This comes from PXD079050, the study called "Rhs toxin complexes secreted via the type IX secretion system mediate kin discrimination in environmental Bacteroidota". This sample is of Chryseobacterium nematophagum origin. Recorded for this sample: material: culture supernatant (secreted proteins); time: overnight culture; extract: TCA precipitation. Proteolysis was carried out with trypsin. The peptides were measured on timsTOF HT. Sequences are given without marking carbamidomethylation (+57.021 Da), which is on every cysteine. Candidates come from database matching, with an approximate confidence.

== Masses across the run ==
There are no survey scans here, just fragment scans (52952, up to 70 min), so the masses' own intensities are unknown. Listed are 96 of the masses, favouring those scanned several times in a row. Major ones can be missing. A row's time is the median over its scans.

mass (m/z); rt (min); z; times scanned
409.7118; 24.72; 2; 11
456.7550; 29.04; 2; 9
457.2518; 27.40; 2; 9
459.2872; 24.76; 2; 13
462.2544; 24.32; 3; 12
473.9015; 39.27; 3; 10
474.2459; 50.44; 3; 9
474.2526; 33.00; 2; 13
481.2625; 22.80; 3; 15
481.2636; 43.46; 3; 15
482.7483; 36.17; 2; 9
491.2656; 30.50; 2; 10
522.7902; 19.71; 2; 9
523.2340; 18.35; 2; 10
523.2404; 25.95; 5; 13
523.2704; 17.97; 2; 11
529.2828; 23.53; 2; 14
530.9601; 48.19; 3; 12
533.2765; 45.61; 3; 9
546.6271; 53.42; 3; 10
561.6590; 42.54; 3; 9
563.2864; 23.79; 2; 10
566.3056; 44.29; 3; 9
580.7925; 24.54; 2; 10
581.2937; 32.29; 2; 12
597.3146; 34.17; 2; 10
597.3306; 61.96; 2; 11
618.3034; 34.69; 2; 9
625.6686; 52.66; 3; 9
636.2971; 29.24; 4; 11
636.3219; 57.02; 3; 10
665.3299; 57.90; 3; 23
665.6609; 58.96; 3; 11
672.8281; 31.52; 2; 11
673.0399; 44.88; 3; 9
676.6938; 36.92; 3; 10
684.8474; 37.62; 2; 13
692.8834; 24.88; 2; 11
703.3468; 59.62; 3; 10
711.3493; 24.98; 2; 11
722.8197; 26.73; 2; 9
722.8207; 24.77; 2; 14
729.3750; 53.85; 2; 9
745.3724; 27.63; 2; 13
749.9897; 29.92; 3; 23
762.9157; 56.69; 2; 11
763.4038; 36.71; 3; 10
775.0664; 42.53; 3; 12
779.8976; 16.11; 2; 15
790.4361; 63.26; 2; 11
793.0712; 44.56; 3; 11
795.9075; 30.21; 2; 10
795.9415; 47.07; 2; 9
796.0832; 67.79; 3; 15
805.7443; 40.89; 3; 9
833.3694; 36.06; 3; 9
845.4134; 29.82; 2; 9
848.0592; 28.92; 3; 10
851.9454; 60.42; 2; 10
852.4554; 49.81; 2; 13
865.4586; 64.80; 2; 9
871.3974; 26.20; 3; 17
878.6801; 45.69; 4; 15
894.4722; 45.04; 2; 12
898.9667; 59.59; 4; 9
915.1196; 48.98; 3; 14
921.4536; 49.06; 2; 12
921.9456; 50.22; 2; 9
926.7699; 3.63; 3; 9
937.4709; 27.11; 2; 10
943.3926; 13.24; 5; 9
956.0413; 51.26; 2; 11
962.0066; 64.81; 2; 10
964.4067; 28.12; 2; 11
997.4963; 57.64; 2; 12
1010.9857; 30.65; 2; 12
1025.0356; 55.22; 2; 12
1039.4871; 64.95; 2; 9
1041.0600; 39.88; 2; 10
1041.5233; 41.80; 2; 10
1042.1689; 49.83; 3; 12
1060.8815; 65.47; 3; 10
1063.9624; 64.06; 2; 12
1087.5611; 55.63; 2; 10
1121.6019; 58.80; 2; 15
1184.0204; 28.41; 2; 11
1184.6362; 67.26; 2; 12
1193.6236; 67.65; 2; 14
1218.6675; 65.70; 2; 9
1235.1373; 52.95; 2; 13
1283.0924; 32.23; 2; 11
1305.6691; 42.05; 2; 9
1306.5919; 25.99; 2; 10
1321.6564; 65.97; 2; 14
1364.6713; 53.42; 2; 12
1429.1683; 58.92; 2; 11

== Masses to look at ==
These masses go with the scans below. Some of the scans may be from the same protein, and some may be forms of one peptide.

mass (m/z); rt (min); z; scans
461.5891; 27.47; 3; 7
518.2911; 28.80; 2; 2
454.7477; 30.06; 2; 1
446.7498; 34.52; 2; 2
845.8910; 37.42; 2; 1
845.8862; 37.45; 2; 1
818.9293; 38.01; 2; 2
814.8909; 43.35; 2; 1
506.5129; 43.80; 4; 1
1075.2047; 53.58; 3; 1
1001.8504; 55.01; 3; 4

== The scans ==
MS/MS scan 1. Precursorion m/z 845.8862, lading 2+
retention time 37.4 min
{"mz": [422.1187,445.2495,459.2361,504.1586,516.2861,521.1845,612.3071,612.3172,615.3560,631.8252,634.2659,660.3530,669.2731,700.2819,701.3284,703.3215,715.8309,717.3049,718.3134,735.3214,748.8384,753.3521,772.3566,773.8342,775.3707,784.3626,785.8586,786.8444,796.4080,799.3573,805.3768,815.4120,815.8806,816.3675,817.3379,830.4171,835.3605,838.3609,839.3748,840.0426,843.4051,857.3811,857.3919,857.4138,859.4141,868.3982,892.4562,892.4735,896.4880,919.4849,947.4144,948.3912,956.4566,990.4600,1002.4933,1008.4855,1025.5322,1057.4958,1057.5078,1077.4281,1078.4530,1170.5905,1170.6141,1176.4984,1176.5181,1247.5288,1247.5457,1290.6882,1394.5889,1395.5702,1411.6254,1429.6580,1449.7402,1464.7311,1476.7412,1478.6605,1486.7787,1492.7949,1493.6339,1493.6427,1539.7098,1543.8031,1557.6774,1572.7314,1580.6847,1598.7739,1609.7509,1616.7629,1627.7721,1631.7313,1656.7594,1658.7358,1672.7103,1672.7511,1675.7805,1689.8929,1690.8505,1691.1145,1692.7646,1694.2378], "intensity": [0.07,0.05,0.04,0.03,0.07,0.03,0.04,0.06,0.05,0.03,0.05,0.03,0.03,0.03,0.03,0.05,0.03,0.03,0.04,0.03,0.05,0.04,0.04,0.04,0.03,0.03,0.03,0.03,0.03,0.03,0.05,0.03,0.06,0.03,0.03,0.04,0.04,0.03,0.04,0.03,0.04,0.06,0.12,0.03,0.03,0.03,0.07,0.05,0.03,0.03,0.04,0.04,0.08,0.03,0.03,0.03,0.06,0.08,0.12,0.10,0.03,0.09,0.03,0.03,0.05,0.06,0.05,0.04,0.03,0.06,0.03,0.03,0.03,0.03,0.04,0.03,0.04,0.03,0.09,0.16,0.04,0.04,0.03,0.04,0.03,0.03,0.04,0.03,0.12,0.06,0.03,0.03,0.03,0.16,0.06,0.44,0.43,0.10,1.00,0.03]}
Assignments: 857.3919 (y7+), 956.4566 (y8+), 1057.5078 (y9+), 1170.5905 (y10+), 422.1187 (b3+), 521.1845 (b4+), 634.2659 (b5+), 735.3214 (b6+), 839.3748 (y7-H2O+), 504.1586 (b4-NH3+), 717.3049 (b6-H2O+), 816.3675 (b7-H2O+), 857.4138 (b8-CH4SO+)
Rank 1: CNM(+15.99)VLTVSGNNFYR
Certainty: 90%
Protein: Competence protein ComL (D1632_17930, A0A3M7L835)

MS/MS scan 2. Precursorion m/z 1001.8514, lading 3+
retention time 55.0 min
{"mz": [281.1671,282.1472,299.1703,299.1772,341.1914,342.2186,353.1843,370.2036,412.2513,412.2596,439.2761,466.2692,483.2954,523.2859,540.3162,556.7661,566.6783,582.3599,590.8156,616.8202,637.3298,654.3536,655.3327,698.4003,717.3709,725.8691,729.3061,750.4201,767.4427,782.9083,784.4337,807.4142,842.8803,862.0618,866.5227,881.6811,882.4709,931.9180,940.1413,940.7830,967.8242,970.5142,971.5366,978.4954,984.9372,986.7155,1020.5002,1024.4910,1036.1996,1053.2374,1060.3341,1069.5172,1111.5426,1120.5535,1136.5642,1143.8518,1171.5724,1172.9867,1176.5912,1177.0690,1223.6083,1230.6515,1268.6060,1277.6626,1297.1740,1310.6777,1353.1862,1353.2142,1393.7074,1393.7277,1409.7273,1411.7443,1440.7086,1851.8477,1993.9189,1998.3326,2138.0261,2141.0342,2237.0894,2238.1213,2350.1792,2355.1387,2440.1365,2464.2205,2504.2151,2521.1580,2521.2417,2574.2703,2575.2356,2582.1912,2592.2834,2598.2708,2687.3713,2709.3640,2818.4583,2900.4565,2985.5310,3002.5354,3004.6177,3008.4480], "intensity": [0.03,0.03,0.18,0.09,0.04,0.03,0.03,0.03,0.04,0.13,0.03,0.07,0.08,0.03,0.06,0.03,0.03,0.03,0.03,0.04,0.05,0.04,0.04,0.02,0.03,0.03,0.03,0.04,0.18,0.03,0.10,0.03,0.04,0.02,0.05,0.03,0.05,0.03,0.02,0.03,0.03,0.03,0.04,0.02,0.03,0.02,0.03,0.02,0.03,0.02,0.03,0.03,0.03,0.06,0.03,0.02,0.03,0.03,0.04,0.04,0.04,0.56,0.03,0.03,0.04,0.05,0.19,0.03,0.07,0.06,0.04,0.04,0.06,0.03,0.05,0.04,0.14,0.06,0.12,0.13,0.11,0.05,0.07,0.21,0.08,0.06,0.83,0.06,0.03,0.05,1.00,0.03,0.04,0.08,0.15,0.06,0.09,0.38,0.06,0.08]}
Assignments: 341.1914 (y3+), 784.4337 (y8+), 1230.6515 (y12+), 1393.7074 (y13+), 725.8691 (y14++), 2138.0261 (y20+), 1069.5172 (y20++), 2237.0894 (y21+), 2350.1792 (y22+), 2464.2205 (y23+), 2521.2417 (y24+), 2592.2834 (y25+), 1353.1862 (y26++), 2818.4583 (y27+), 1409.7273 (y27++), 299.1703 (b3+), 412.2513 (b4+), 483.2954 (b5+), 540.3162 (b6+), 654.3536 (b7+), 767.4427 (b8+), 866.5227 (b9+), 1440.7086 (b14+), 1223.6083 (y23-H2O++), 2504.2151 (y24-NH3+), 2574.2703 (y25-H2O+), 2575.2356 (y25-NH3+), 2687.3713 (y26-H2O+), 282.1472 (b3-NH3+), 466.2692 (b5-NH3+), 523.2859 (b6-NH3+), 637.3298 (b7-NH3+), 750.4201 (b8-NH3+)
Rank 1: NALLAGNIVEANEMLGYPYSVSGTVVHGK
Certainty: 99%
Protein: Riboflavin biosynthesis protein (D1632_11615, A0A3M7L6B6)

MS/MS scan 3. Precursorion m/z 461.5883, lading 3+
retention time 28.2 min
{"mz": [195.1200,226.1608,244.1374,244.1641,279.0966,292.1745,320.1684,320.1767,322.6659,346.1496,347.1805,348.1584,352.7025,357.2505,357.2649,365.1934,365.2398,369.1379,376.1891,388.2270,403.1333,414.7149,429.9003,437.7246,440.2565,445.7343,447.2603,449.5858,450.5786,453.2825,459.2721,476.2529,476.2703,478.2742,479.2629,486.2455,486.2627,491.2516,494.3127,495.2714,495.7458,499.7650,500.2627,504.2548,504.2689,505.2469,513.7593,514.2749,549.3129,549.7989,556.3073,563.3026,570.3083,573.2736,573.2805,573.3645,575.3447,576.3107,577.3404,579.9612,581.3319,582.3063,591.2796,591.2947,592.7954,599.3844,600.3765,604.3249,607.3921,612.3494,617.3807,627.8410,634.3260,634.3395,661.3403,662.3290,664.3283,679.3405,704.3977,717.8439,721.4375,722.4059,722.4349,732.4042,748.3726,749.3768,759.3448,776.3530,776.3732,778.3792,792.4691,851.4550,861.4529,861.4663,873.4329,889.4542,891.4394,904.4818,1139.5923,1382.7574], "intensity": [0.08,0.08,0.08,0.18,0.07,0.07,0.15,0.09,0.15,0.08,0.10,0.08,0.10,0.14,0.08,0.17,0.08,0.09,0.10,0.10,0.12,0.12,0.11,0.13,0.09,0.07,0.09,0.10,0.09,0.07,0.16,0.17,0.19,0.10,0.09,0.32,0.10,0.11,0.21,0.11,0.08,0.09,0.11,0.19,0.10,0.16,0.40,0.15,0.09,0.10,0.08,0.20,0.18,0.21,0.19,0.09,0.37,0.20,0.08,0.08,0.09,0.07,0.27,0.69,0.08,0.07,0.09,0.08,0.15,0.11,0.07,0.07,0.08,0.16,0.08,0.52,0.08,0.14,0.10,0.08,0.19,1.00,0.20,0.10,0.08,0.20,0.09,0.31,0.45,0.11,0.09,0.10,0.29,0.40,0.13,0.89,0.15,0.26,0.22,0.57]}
Assignments: -
Rank 1: unknown

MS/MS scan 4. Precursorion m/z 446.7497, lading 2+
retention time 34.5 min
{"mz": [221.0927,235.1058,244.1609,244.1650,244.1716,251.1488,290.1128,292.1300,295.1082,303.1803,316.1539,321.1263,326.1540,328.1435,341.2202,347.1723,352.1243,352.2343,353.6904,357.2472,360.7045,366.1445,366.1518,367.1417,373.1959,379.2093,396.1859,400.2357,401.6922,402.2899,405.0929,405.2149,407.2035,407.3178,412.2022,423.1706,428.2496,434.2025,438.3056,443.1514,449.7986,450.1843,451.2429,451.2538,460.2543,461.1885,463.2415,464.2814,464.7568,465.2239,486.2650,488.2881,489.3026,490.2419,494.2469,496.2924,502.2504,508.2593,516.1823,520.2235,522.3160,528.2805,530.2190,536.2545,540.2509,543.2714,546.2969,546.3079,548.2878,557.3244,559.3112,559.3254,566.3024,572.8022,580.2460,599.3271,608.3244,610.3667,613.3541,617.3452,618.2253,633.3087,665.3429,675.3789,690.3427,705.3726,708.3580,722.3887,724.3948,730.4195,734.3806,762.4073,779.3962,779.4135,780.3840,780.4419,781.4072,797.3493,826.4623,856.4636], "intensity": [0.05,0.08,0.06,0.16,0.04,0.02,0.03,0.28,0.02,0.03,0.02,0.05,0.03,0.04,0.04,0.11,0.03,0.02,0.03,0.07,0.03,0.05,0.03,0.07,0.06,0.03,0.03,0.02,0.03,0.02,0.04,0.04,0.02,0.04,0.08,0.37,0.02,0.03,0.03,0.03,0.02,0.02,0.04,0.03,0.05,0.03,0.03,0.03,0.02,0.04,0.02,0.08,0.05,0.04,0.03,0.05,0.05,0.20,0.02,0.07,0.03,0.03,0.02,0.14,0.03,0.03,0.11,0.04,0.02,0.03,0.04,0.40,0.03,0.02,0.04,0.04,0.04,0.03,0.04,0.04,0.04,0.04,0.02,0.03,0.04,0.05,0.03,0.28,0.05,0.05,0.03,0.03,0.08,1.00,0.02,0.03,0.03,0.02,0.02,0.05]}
Assignments: 244.1650 (y2+), 357.2472 (y3+), 488.2881 (y4+), 559.3254 (y5+), 722.3887 (y6+), 779.4135 (y7+), 405.2149 (b4+), 536.2545 (b5+), 705.3726 (y6-NH3+), 508.2593 (a5+), 292.1300 (internal GYA), 366.1445 (internal YAM), 423.1706 (internal GYAM)
Rank 1: IGYAMIPK
Certainty: 99%
Protein: Competence protein ComL (D1632_17930, A0A3M7L835)

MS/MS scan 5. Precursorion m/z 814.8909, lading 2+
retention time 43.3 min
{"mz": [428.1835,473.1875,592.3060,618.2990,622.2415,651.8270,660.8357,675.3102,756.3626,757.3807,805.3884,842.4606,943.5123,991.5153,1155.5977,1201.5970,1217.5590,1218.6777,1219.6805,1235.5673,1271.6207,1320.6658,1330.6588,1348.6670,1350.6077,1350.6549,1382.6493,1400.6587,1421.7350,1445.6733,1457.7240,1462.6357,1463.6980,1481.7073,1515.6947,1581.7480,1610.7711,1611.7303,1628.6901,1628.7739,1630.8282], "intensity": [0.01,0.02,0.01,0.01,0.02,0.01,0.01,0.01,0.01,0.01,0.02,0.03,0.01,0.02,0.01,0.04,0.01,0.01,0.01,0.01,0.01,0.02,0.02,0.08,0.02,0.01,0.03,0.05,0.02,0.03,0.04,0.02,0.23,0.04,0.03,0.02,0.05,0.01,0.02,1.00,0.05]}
Assignments: 428.1835 (y3+), 1271.6207 (y10+), 1400.6587 (y11+), 1515.6947 (y12+), 473.1875 (b4+), 842.4606 (b7+), 943.5123 (b8+), 1201.5970 (b10+), 1348.6670 (b11+), 1463.6980 (b12+), 1382.6493 (y11-H2O+), 592.3060 (b10-H2O++), 1330.6588 (b11-H2O+), 1445.6733 (b12-H2O+), 1320.6658 (a11+), 1628.7739 (precursor+)
Rank 1: LDEDKKLTEEFDF
Certainty: 99%
Protein: Riboflavin biosynthesis protein (D1632_11615, A0A3M7L6B6)

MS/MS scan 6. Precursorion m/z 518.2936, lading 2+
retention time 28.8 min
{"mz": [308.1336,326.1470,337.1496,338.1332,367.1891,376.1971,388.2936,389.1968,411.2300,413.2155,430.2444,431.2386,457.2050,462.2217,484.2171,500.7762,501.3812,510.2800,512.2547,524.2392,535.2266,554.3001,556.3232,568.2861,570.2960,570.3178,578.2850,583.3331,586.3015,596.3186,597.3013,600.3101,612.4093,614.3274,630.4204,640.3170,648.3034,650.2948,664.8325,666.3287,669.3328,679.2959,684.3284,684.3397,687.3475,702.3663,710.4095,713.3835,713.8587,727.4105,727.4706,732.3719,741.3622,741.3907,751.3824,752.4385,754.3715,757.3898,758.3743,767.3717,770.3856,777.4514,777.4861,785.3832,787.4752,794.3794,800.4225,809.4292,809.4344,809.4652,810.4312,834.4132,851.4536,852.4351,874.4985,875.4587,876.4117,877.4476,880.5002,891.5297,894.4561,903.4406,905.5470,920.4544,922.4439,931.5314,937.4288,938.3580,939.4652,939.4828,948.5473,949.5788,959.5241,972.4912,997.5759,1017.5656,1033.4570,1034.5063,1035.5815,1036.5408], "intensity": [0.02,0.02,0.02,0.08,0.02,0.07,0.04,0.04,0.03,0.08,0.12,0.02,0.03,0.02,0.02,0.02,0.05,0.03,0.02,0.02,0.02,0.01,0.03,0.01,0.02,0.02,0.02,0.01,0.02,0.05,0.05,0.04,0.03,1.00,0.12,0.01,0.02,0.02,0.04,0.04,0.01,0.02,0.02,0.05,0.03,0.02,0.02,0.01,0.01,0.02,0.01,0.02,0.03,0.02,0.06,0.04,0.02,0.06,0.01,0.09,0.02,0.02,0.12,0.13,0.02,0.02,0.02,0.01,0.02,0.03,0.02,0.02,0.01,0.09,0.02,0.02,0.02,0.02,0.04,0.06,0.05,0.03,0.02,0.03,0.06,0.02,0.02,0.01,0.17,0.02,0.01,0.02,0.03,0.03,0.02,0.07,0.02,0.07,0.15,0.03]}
Assignments: 388.2936 (y3+), 501.3812 (y4+), 630.4204 (y5+), 777.4861 (y6+), 891.5297 (y7+), 948.5473 (y8+), 648.3034 (b6+), 612.4093 (y5-H2O+), 874.4985 (y7-NH3+), 931.5314 (y8-NH3+), 1035.5815 (precursor+)
Rank 1: SGNFELLKK
Certainty: 90%
Protein: Riboflavin biosynthesis protein (D1632_11615, A0A3M7L6B6)
Probably mixed in: QPEFLSTHPSPGTR/3 at m/z 518.60, with 430.2444 (y4+), 614.3274 (y6+), 751.3824 (y7+), 852.4351 (y8+), 939.4652 (y9+)

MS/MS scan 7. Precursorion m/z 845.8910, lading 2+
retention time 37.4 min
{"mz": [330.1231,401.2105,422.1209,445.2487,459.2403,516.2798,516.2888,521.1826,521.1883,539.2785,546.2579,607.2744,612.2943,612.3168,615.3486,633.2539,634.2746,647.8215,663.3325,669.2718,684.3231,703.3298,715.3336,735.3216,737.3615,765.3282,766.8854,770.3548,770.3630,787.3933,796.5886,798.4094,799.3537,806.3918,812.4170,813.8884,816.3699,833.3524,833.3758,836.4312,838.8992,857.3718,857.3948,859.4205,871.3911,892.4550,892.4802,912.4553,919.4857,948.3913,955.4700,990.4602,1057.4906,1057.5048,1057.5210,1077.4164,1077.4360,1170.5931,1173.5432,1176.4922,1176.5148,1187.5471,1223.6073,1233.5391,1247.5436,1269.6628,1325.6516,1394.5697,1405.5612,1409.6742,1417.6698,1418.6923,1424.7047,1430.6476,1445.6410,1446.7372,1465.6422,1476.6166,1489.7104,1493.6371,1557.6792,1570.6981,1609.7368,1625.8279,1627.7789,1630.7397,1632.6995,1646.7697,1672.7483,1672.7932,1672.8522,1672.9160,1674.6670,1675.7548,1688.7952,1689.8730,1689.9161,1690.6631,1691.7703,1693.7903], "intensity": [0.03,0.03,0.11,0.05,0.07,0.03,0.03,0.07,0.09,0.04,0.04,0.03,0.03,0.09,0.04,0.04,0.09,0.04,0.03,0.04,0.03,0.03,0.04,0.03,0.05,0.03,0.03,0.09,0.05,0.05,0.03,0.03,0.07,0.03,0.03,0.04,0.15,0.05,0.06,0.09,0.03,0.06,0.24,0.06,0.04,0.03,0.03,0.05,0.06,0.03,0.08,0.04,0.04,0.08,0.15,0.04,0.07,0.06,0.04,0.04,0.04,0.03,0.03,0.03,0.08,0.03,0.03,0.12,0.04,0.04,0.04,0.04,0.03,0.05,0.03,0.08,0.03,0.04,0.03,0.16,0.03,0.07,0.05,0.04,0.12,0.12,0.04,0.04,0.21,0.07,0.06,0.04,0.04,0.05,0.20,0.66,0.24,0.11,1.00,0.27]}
Same precursor as scan 1 and at about the same time. Recurring here: that scan's b3+, b4+, b5+, b6+, y7+, y9+ and y10+.
Assignments: 770.3548 (y6+), 857.3948 (y7+), 1057.5048 (y9+), 1170.5931 (y10+), 1269.6628 (y11+), 422.1209 (b3+), 521.1826 (b4+), 634.2746 (b5+), 735.3216 (b6+), 816.3699 (b7-H2O+), 813.8884 (precursor-CH4SO++)
Rank 1: CNM(+15.99)VLTVSGNNFYR
Certainty: 90%
Protein: Competence protein ComL (D1632_17930, A0A3M7L835)

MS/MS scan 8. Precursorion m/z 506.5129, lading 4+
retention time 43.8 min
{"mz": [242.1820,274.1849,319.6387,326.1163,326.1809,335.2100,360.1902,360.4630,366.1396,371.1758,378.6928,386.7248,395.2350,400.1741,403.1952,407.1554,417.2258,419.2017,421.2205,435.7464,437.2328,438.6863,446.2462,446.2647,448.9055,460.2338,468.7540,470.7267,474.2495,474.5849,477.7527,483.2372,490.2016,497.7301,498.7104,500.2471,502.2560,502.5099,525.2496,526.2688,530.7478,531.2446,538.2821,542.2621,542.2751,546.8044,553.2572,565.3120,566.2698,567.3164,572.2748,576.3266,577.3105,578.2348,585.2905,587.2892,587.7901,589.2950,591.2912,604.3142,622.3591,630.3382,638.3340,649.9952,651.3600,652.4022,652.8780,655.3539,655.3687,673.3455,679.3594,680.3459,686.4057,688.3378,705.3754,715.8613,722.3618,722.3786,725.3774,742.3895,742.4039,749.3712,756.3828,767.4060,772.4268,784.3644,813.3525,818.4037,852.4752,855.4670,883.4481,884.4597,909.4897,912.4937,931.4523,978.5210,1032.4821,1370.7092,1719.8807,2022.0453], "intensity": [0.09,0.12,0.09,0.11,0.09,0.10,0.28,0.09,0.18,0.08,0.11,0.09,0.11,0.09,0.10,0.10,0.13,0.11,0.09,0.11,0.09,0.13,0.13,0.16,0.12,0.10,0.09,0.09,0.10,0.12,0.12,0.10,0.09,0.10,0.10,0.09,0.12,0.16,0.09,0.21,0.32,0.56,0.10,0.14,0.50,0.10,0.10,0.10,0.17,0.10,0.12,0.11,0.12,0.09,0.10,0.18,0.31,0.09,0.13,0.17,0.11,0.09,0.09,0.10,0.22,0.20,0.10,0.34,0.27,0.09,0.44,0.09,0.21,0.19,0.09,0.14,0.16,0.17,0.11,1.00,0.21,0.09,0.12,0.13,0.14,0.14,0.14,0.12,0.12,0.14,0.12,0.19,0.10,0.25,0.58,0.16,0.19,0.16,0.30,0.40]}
Assignments: 446.2647 (y4+), 722.3786 (y6+), 546.8044 (y9++), 604.3142 (y10++), 448.9055 (y11+++), 1719.8807 (y14+), 419.2017 (b3+), 566.2698 (b4+), 679.3594 (b5+), 931.4523 (b7+), 530.7478 (b8++), 587.2892 (b9++), 417.2258 (y7-NH3++), 538.2821 (y9-NH3++), 715.8613 (b11-H2O++), 502.2560 (precursor-NH3++++), 502.5099 (precursor-NH3++++ 13C)
Rank 1: FRDFLHDEIKFEGLEK
Certainty: 99%
Protein: Riboflavin biosynthesis protein (D1632_11615, A0A3M7L6B6)

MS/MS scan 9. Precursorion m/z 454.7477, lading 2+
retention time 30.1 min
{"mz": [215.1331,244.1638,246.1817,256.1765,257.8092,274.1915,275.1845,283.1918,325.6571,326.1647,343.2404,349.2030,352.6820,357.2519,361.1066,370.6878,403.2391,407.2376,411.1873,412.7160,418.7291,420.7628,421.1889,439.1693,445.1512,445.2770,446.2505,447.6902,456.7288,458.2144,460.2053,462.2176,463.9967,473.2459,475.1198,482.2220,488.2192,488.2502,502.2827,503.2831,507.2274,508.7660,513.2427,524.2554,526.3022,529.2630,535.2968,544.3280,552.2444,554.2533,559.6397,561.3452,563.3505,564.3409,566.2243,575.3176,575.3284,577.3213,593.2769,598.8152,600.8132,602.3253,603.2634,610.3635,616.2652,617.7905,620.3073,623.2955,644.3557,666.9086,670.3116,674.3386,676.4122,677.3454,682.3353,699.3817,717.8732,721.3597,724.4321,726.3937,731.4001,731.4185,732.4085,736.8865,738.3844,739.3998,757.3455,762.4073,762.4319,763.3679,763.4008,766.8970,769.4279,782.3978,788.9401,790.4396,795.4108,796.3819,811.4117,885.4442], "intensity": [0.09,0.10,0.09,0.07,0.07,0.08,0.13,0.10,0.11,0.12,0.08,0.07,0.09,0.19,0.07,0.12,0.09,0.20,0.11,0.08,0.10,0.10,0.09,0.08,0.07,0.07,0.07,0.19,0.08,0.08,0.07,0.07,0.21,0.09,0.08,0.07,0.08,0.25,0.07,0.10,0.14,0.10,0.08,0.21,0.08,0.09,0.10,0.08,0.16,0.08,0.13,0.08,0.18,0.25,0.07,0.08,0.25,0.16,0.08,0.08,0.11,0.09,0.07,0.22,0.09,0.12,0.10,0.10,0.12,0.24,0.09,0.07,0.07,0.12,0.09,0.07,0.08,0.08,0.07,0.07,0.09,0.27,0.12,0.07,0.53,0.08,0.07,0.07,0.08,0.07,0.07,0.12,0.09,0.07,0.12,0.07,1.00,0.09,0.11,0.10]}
Against scan 4, this peptide measures about 16.00 Da heavier. The peaks in common include scan 4's y2+ and y3+. Shifted by that mass: that scan's b5+ to 552.2444, y5+ to 575.3176, y6+ to 738.3844, y7+ to 795.4108.
Assignments: 244.1638 (y2+), 357.2519 (y3+), 575.3176 (y5+), 738.3844 (y6+), 795.4108 (y7+), 552.2444 (b5+), 721.3597 (y6-NH3+), 488.2502 (b5-CH4SO+), 524.2554 (a5+)
Rank 1: IGYAM(+15.99)IPK
Certainty: 98%
Protein: Competence protein ComL (D1632_17930, A0A3M7L835)

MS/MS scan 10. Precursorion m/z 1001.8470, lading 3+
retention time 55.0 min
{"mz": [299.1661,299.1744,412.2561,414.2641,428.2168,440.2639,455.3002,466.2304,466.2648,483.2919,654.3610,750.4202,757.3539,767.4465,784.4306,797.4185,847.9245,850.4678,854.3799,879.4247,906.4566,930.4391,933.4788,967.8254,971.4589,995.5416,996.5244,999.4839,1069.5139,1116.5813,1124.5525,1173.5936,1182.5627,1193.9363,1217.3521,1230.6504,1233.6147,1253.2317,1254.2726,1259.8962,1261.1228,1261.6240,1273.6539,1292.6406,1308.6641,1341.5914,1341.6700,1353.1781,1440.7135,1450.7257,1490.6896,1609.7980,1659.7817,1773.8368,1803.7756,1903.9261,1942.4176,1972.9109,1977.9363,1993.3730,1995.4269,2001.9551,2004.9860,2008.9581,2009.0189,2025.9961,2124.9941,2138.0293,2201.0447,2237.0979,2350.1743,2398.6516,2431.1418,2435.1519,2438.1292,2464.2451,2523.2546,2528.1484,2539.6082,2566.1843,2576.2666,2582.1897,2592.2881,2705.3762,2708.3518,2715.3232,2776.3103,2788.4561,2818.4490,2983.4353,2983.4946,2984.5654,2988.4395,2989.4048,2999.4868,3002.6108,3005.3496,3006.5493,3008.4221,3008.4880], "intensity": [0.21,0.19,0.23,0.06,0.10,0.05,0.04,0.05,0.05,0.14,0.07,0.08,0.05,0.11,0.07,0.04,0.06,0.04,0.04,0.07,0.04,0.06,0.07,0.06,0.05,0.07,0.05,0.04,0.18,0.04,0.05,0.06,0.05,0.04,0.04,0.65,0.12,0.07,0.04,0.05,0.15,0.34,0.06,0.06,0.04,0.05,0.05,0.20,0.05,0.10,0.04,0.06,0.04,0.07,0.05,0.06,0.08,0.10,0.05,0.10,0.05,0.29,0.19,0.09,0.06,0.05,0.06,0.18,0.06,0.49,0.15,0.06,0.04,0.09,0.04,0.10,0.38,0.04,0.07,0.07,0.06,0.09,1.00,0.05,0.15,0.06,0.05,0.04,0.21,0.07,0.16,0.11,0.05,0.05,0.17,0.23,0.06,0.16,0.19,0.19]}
The same precursor as scan 2 and at about the same time. Recurring here: scan 2's y20+, y20++, y21+, y22+, y23+, y25+, y26++ and y27+.
Assignments: 440.2639 (y4+), 784.4306 (y8+), 1230.6504 (y12+), 1450.7257 (y14+), 847.9245 (y16++), 2008.9581 (y19+), 2138.0293 (y20+), 1069.5139 (y20++), 2237.0979 (y21+), 2350.1743 (y22+), 2464.2451 (y23+), 1261.1228 (y24++), 2592.2881 (y25+), 2705.3762 (y26+), 1353.1781 (y26++), 2818.4490 (y27+), 299.1744 (b3+), 412.2561 (b4+), 483.2919 (b5+), 654.3610 (b7+), 767.4465 (b8+), 995.5416 (b10+), 1440.7135 (b14+), 1116.5813 (y11-NH3+), 466.2648 (b5-NH3+), 750.4202 (b8-NH3+), 1292.6406 (b13-NH3+), 455.3002 (a5+), 1261.6240 (y24++ 13C)
Rank 1: NALLAGNIVEANEMLGYPYSVSGTVVHGK
Certainty: 99%
Protein: Riboflavin biosynthesis protein (D1632_11615, A0A3M7L6B6)

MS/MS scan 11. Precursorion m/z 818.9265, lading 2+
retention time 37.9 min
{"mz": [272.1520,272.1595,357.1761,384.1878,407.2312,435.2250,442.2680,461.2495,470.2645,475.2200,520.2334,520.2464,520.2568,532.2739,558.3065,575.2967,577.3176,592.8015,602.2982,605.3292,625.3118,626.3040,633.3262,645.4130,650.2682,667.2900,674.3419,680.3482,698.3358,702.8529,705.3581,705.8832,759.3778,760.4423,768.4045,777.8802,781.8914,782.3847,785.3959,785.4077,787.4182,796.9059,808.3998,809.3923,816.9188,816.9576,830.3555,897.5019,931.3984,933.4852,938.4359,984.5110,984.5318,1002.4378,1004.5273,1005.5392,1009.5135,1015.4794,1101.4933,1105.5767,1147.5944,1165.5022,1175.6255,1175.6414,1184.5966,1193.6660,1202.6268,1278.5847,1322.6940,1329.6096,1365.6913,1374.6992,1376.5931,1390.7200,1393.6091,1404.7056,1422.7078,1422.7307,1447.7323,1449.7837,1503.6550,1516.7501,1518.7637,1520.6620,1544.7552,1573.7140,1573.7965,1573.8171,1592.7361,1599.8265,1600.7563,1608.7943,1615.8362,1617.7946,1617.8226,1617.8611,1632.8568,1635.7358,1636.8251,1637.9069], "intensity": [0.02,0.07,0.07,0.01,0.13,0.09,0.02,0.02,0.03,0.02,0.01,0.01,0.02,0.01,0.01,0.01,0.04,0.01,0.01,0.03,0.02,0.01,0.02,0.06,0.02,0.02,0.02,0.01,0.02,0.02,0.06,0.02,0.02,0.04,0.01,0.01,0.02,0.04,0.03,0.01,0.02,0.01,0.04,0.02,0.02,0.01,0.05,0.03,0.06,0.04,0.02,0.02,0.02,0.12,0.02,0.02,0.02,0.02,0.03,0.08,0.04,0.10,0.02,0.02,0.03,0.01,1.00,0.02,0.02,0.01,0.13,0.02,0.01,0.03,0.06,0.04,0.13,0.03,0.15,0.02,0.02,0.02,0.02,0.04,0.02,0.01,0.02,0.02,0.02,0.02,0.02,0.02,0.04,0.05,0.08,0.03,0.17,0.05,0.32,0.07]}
Assignments: 577.3176 (y5+), 933.4852 (y8+), 1004.5273 (y9+), 1105.5767 (y10+), 1202.6268 (y11+), 1365.6913 (y12+), 1422.7078 (y13+), 768.4045 (y14++), 272.1595 (b3+), 435.2250 (b4+), 532.2739 (b5+), 633.3262 (b6+), 1184.5966 (y11-H2O+), 592.8015 (y11-H2O++), 674.3419 (y12-H2O++), 1404.7056 (y13-H2O+), 702.8529 (y13-H2O++), 1518.7637 (y14-NH3+), 407.2312 (a4+), 605.3292 (a6+), 384.1878 (internal PTAN), 1005.5392 (y9+ 13C)
Rank 1: TIGYPTANIETESIK
Certainty: 99%
Protein: Riboflavin biosynthesis protein (D1632_11615, A0A3M7L6B6)
Probably mixed in: IQDLYATYM(+15.99)NMQK/2 at m/z 817.89, with 357.1761 (b3+), 470.2645 (b4+), 520.2568 (y4+), 667.2900 (y5+), 830.3555 (y6+), 931.3984 (y7+), 1002.4378 (y8+), 1165.5022 (y9+), 1278.5847 (y10+), 1393.6091 (y11+)

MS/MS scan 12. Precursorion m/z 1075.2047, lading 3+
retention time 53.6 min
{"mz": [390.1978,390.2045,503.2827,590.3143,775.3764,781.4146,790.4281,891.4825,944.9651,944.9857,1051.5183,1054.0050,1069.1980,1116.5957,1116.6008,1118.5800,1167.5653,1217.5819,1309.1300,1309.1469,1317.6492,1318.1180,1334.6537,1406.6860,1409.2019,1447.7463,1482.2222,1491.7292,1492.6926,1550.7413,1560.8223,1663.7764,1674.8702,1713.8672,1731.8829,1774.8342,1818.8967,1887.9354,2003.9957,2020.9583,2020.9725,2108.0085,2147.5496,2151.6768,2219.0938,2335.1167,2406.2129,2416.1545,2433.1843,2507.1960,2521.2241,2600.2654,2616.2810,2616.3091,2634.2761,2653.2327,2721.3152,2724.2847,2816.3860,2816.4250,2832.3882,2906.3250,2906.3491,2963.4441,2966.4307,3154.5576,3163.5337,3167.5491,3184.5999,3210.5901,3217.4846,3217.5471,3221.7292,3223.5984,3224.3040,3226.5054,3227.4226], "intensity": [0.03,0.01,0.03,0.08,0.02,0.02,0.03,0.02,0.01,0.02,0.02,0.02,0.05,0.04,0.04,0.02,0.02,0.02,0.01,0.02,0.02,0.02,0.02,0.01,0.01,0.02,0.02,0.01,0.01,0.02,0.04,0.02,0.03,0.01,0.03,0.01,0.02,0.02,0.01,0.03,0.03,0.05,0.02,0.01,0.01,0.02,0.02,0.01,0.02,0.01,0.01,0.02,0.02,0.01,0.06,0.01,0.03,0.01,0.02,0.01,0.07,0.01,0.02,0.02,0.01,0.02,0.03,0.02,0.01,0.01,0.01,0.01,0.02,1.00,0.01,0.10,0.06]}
Assignments: 390.1978 (y3+), 503.2827 (y4+), 590.3143 (y5+), 790.4281 (y7+), 891.4825 (y8+), 1116.5957 (y10+), 1492.6926 (y14+), 775.3764 (y15++), 1663.7764 (y16+), 2219.0938 (y21+), 2433.1843 (y23+), 1118.5800 (b10+), 1334.6537 (b12+), 1447.7463 (b13+), 1560.8223 (b14+), 1674.8702 (b15+), 1731.8829 (b16+), 1818.8967 (b17+), 2020.9725 (b19+), 2108.0085 (b20+), 1217.5819 (b23++), 2521.2241 (b24+), 2634.2761 (b25+), 1317.6492 (b25++), 2721.3152 (b26+), 2963.4441 (b28+), 1482.2222 (b28++), 1713.8672 (b16-H2O+), 1887.9354 (b18-H2O+), 944.9651 (b18-NH3++), 2416.1545 (b23-H2O+), 2616.2810 (b25-H2O+), 1309.1300 (b25-NH3++), 2816.3860 (b27-H2O+), 1409.2019 (b27-NH3++), 1069.1980 (precursor-H2O+++), 3223.5984 (precursor+)
Rank 1: TYKPETADVLTDLLNGSSDSPQTSISIENK
Certainty: 99%
Protein: Competence protein ComL (D1632_17930, A0A3M7L835)

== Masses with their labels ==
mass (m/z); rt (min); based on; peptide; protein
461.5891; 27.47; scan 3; unassigned; -
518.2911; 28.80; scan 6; SGNFELLKK; Riboflavin biosynthesis protein (A0A3M7L6B6)
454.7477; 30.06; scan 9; IGYAM(+15.99)IPK; Competence protein ComL (A0A3M7L835)
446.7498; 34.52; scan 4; IGYAMIPK; Competence protein ComL (A0A3M7L835)
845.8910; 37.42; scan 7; CNM(+15.99)VLTVSGNNFYR; Competence protein ComL (A0A3M7L835)
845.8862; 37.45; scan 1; CNM(+15.99)VLTVSGNNFYR; Competence protein ComL (A0A3M7L835)
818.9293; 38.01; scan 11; TIGYPTANIETESIK; Riboflavin biosynthesis protein (A0A3M7L6B6)
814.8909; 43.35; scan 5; LDEDKKLTEEFDF; Riboflavin biosynthesis protein (A0A3M7L6B6)
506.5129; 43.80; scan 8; FRDFLHDEIKFEGLEK; Riboflavin biosynthesis protein (A0A3M7L6B6)
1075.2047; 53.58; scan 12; TYKPETADVLTDLLNGSSDSPQTSISIENK; Competence protein ComL (A0A3M7L835)
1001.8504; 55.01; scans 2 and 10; NALLAGNIVEANEMLGYPYSVSGTVVHGK; Riboflavin biosynthesis protein (A0A3M7L6B6)

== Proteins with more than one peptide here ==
- Scans 1, 4, 7, 9 and 12: 3 peptides of Competence protein ComL (D1632_17930, A0A3M7L835). These scans cover residues 49-78, 81-94 and 103-110 of its 141 residues.
- Scans 2, 5, 6, 8, 10 and 11: 5 peptides of Riboflavin biosynthesis protein (D1632_11615, A0A3M7L6B6). These scans cover residues 132-140, 169-197, 202-216, 274-289 and 294-306 of its 306 residues.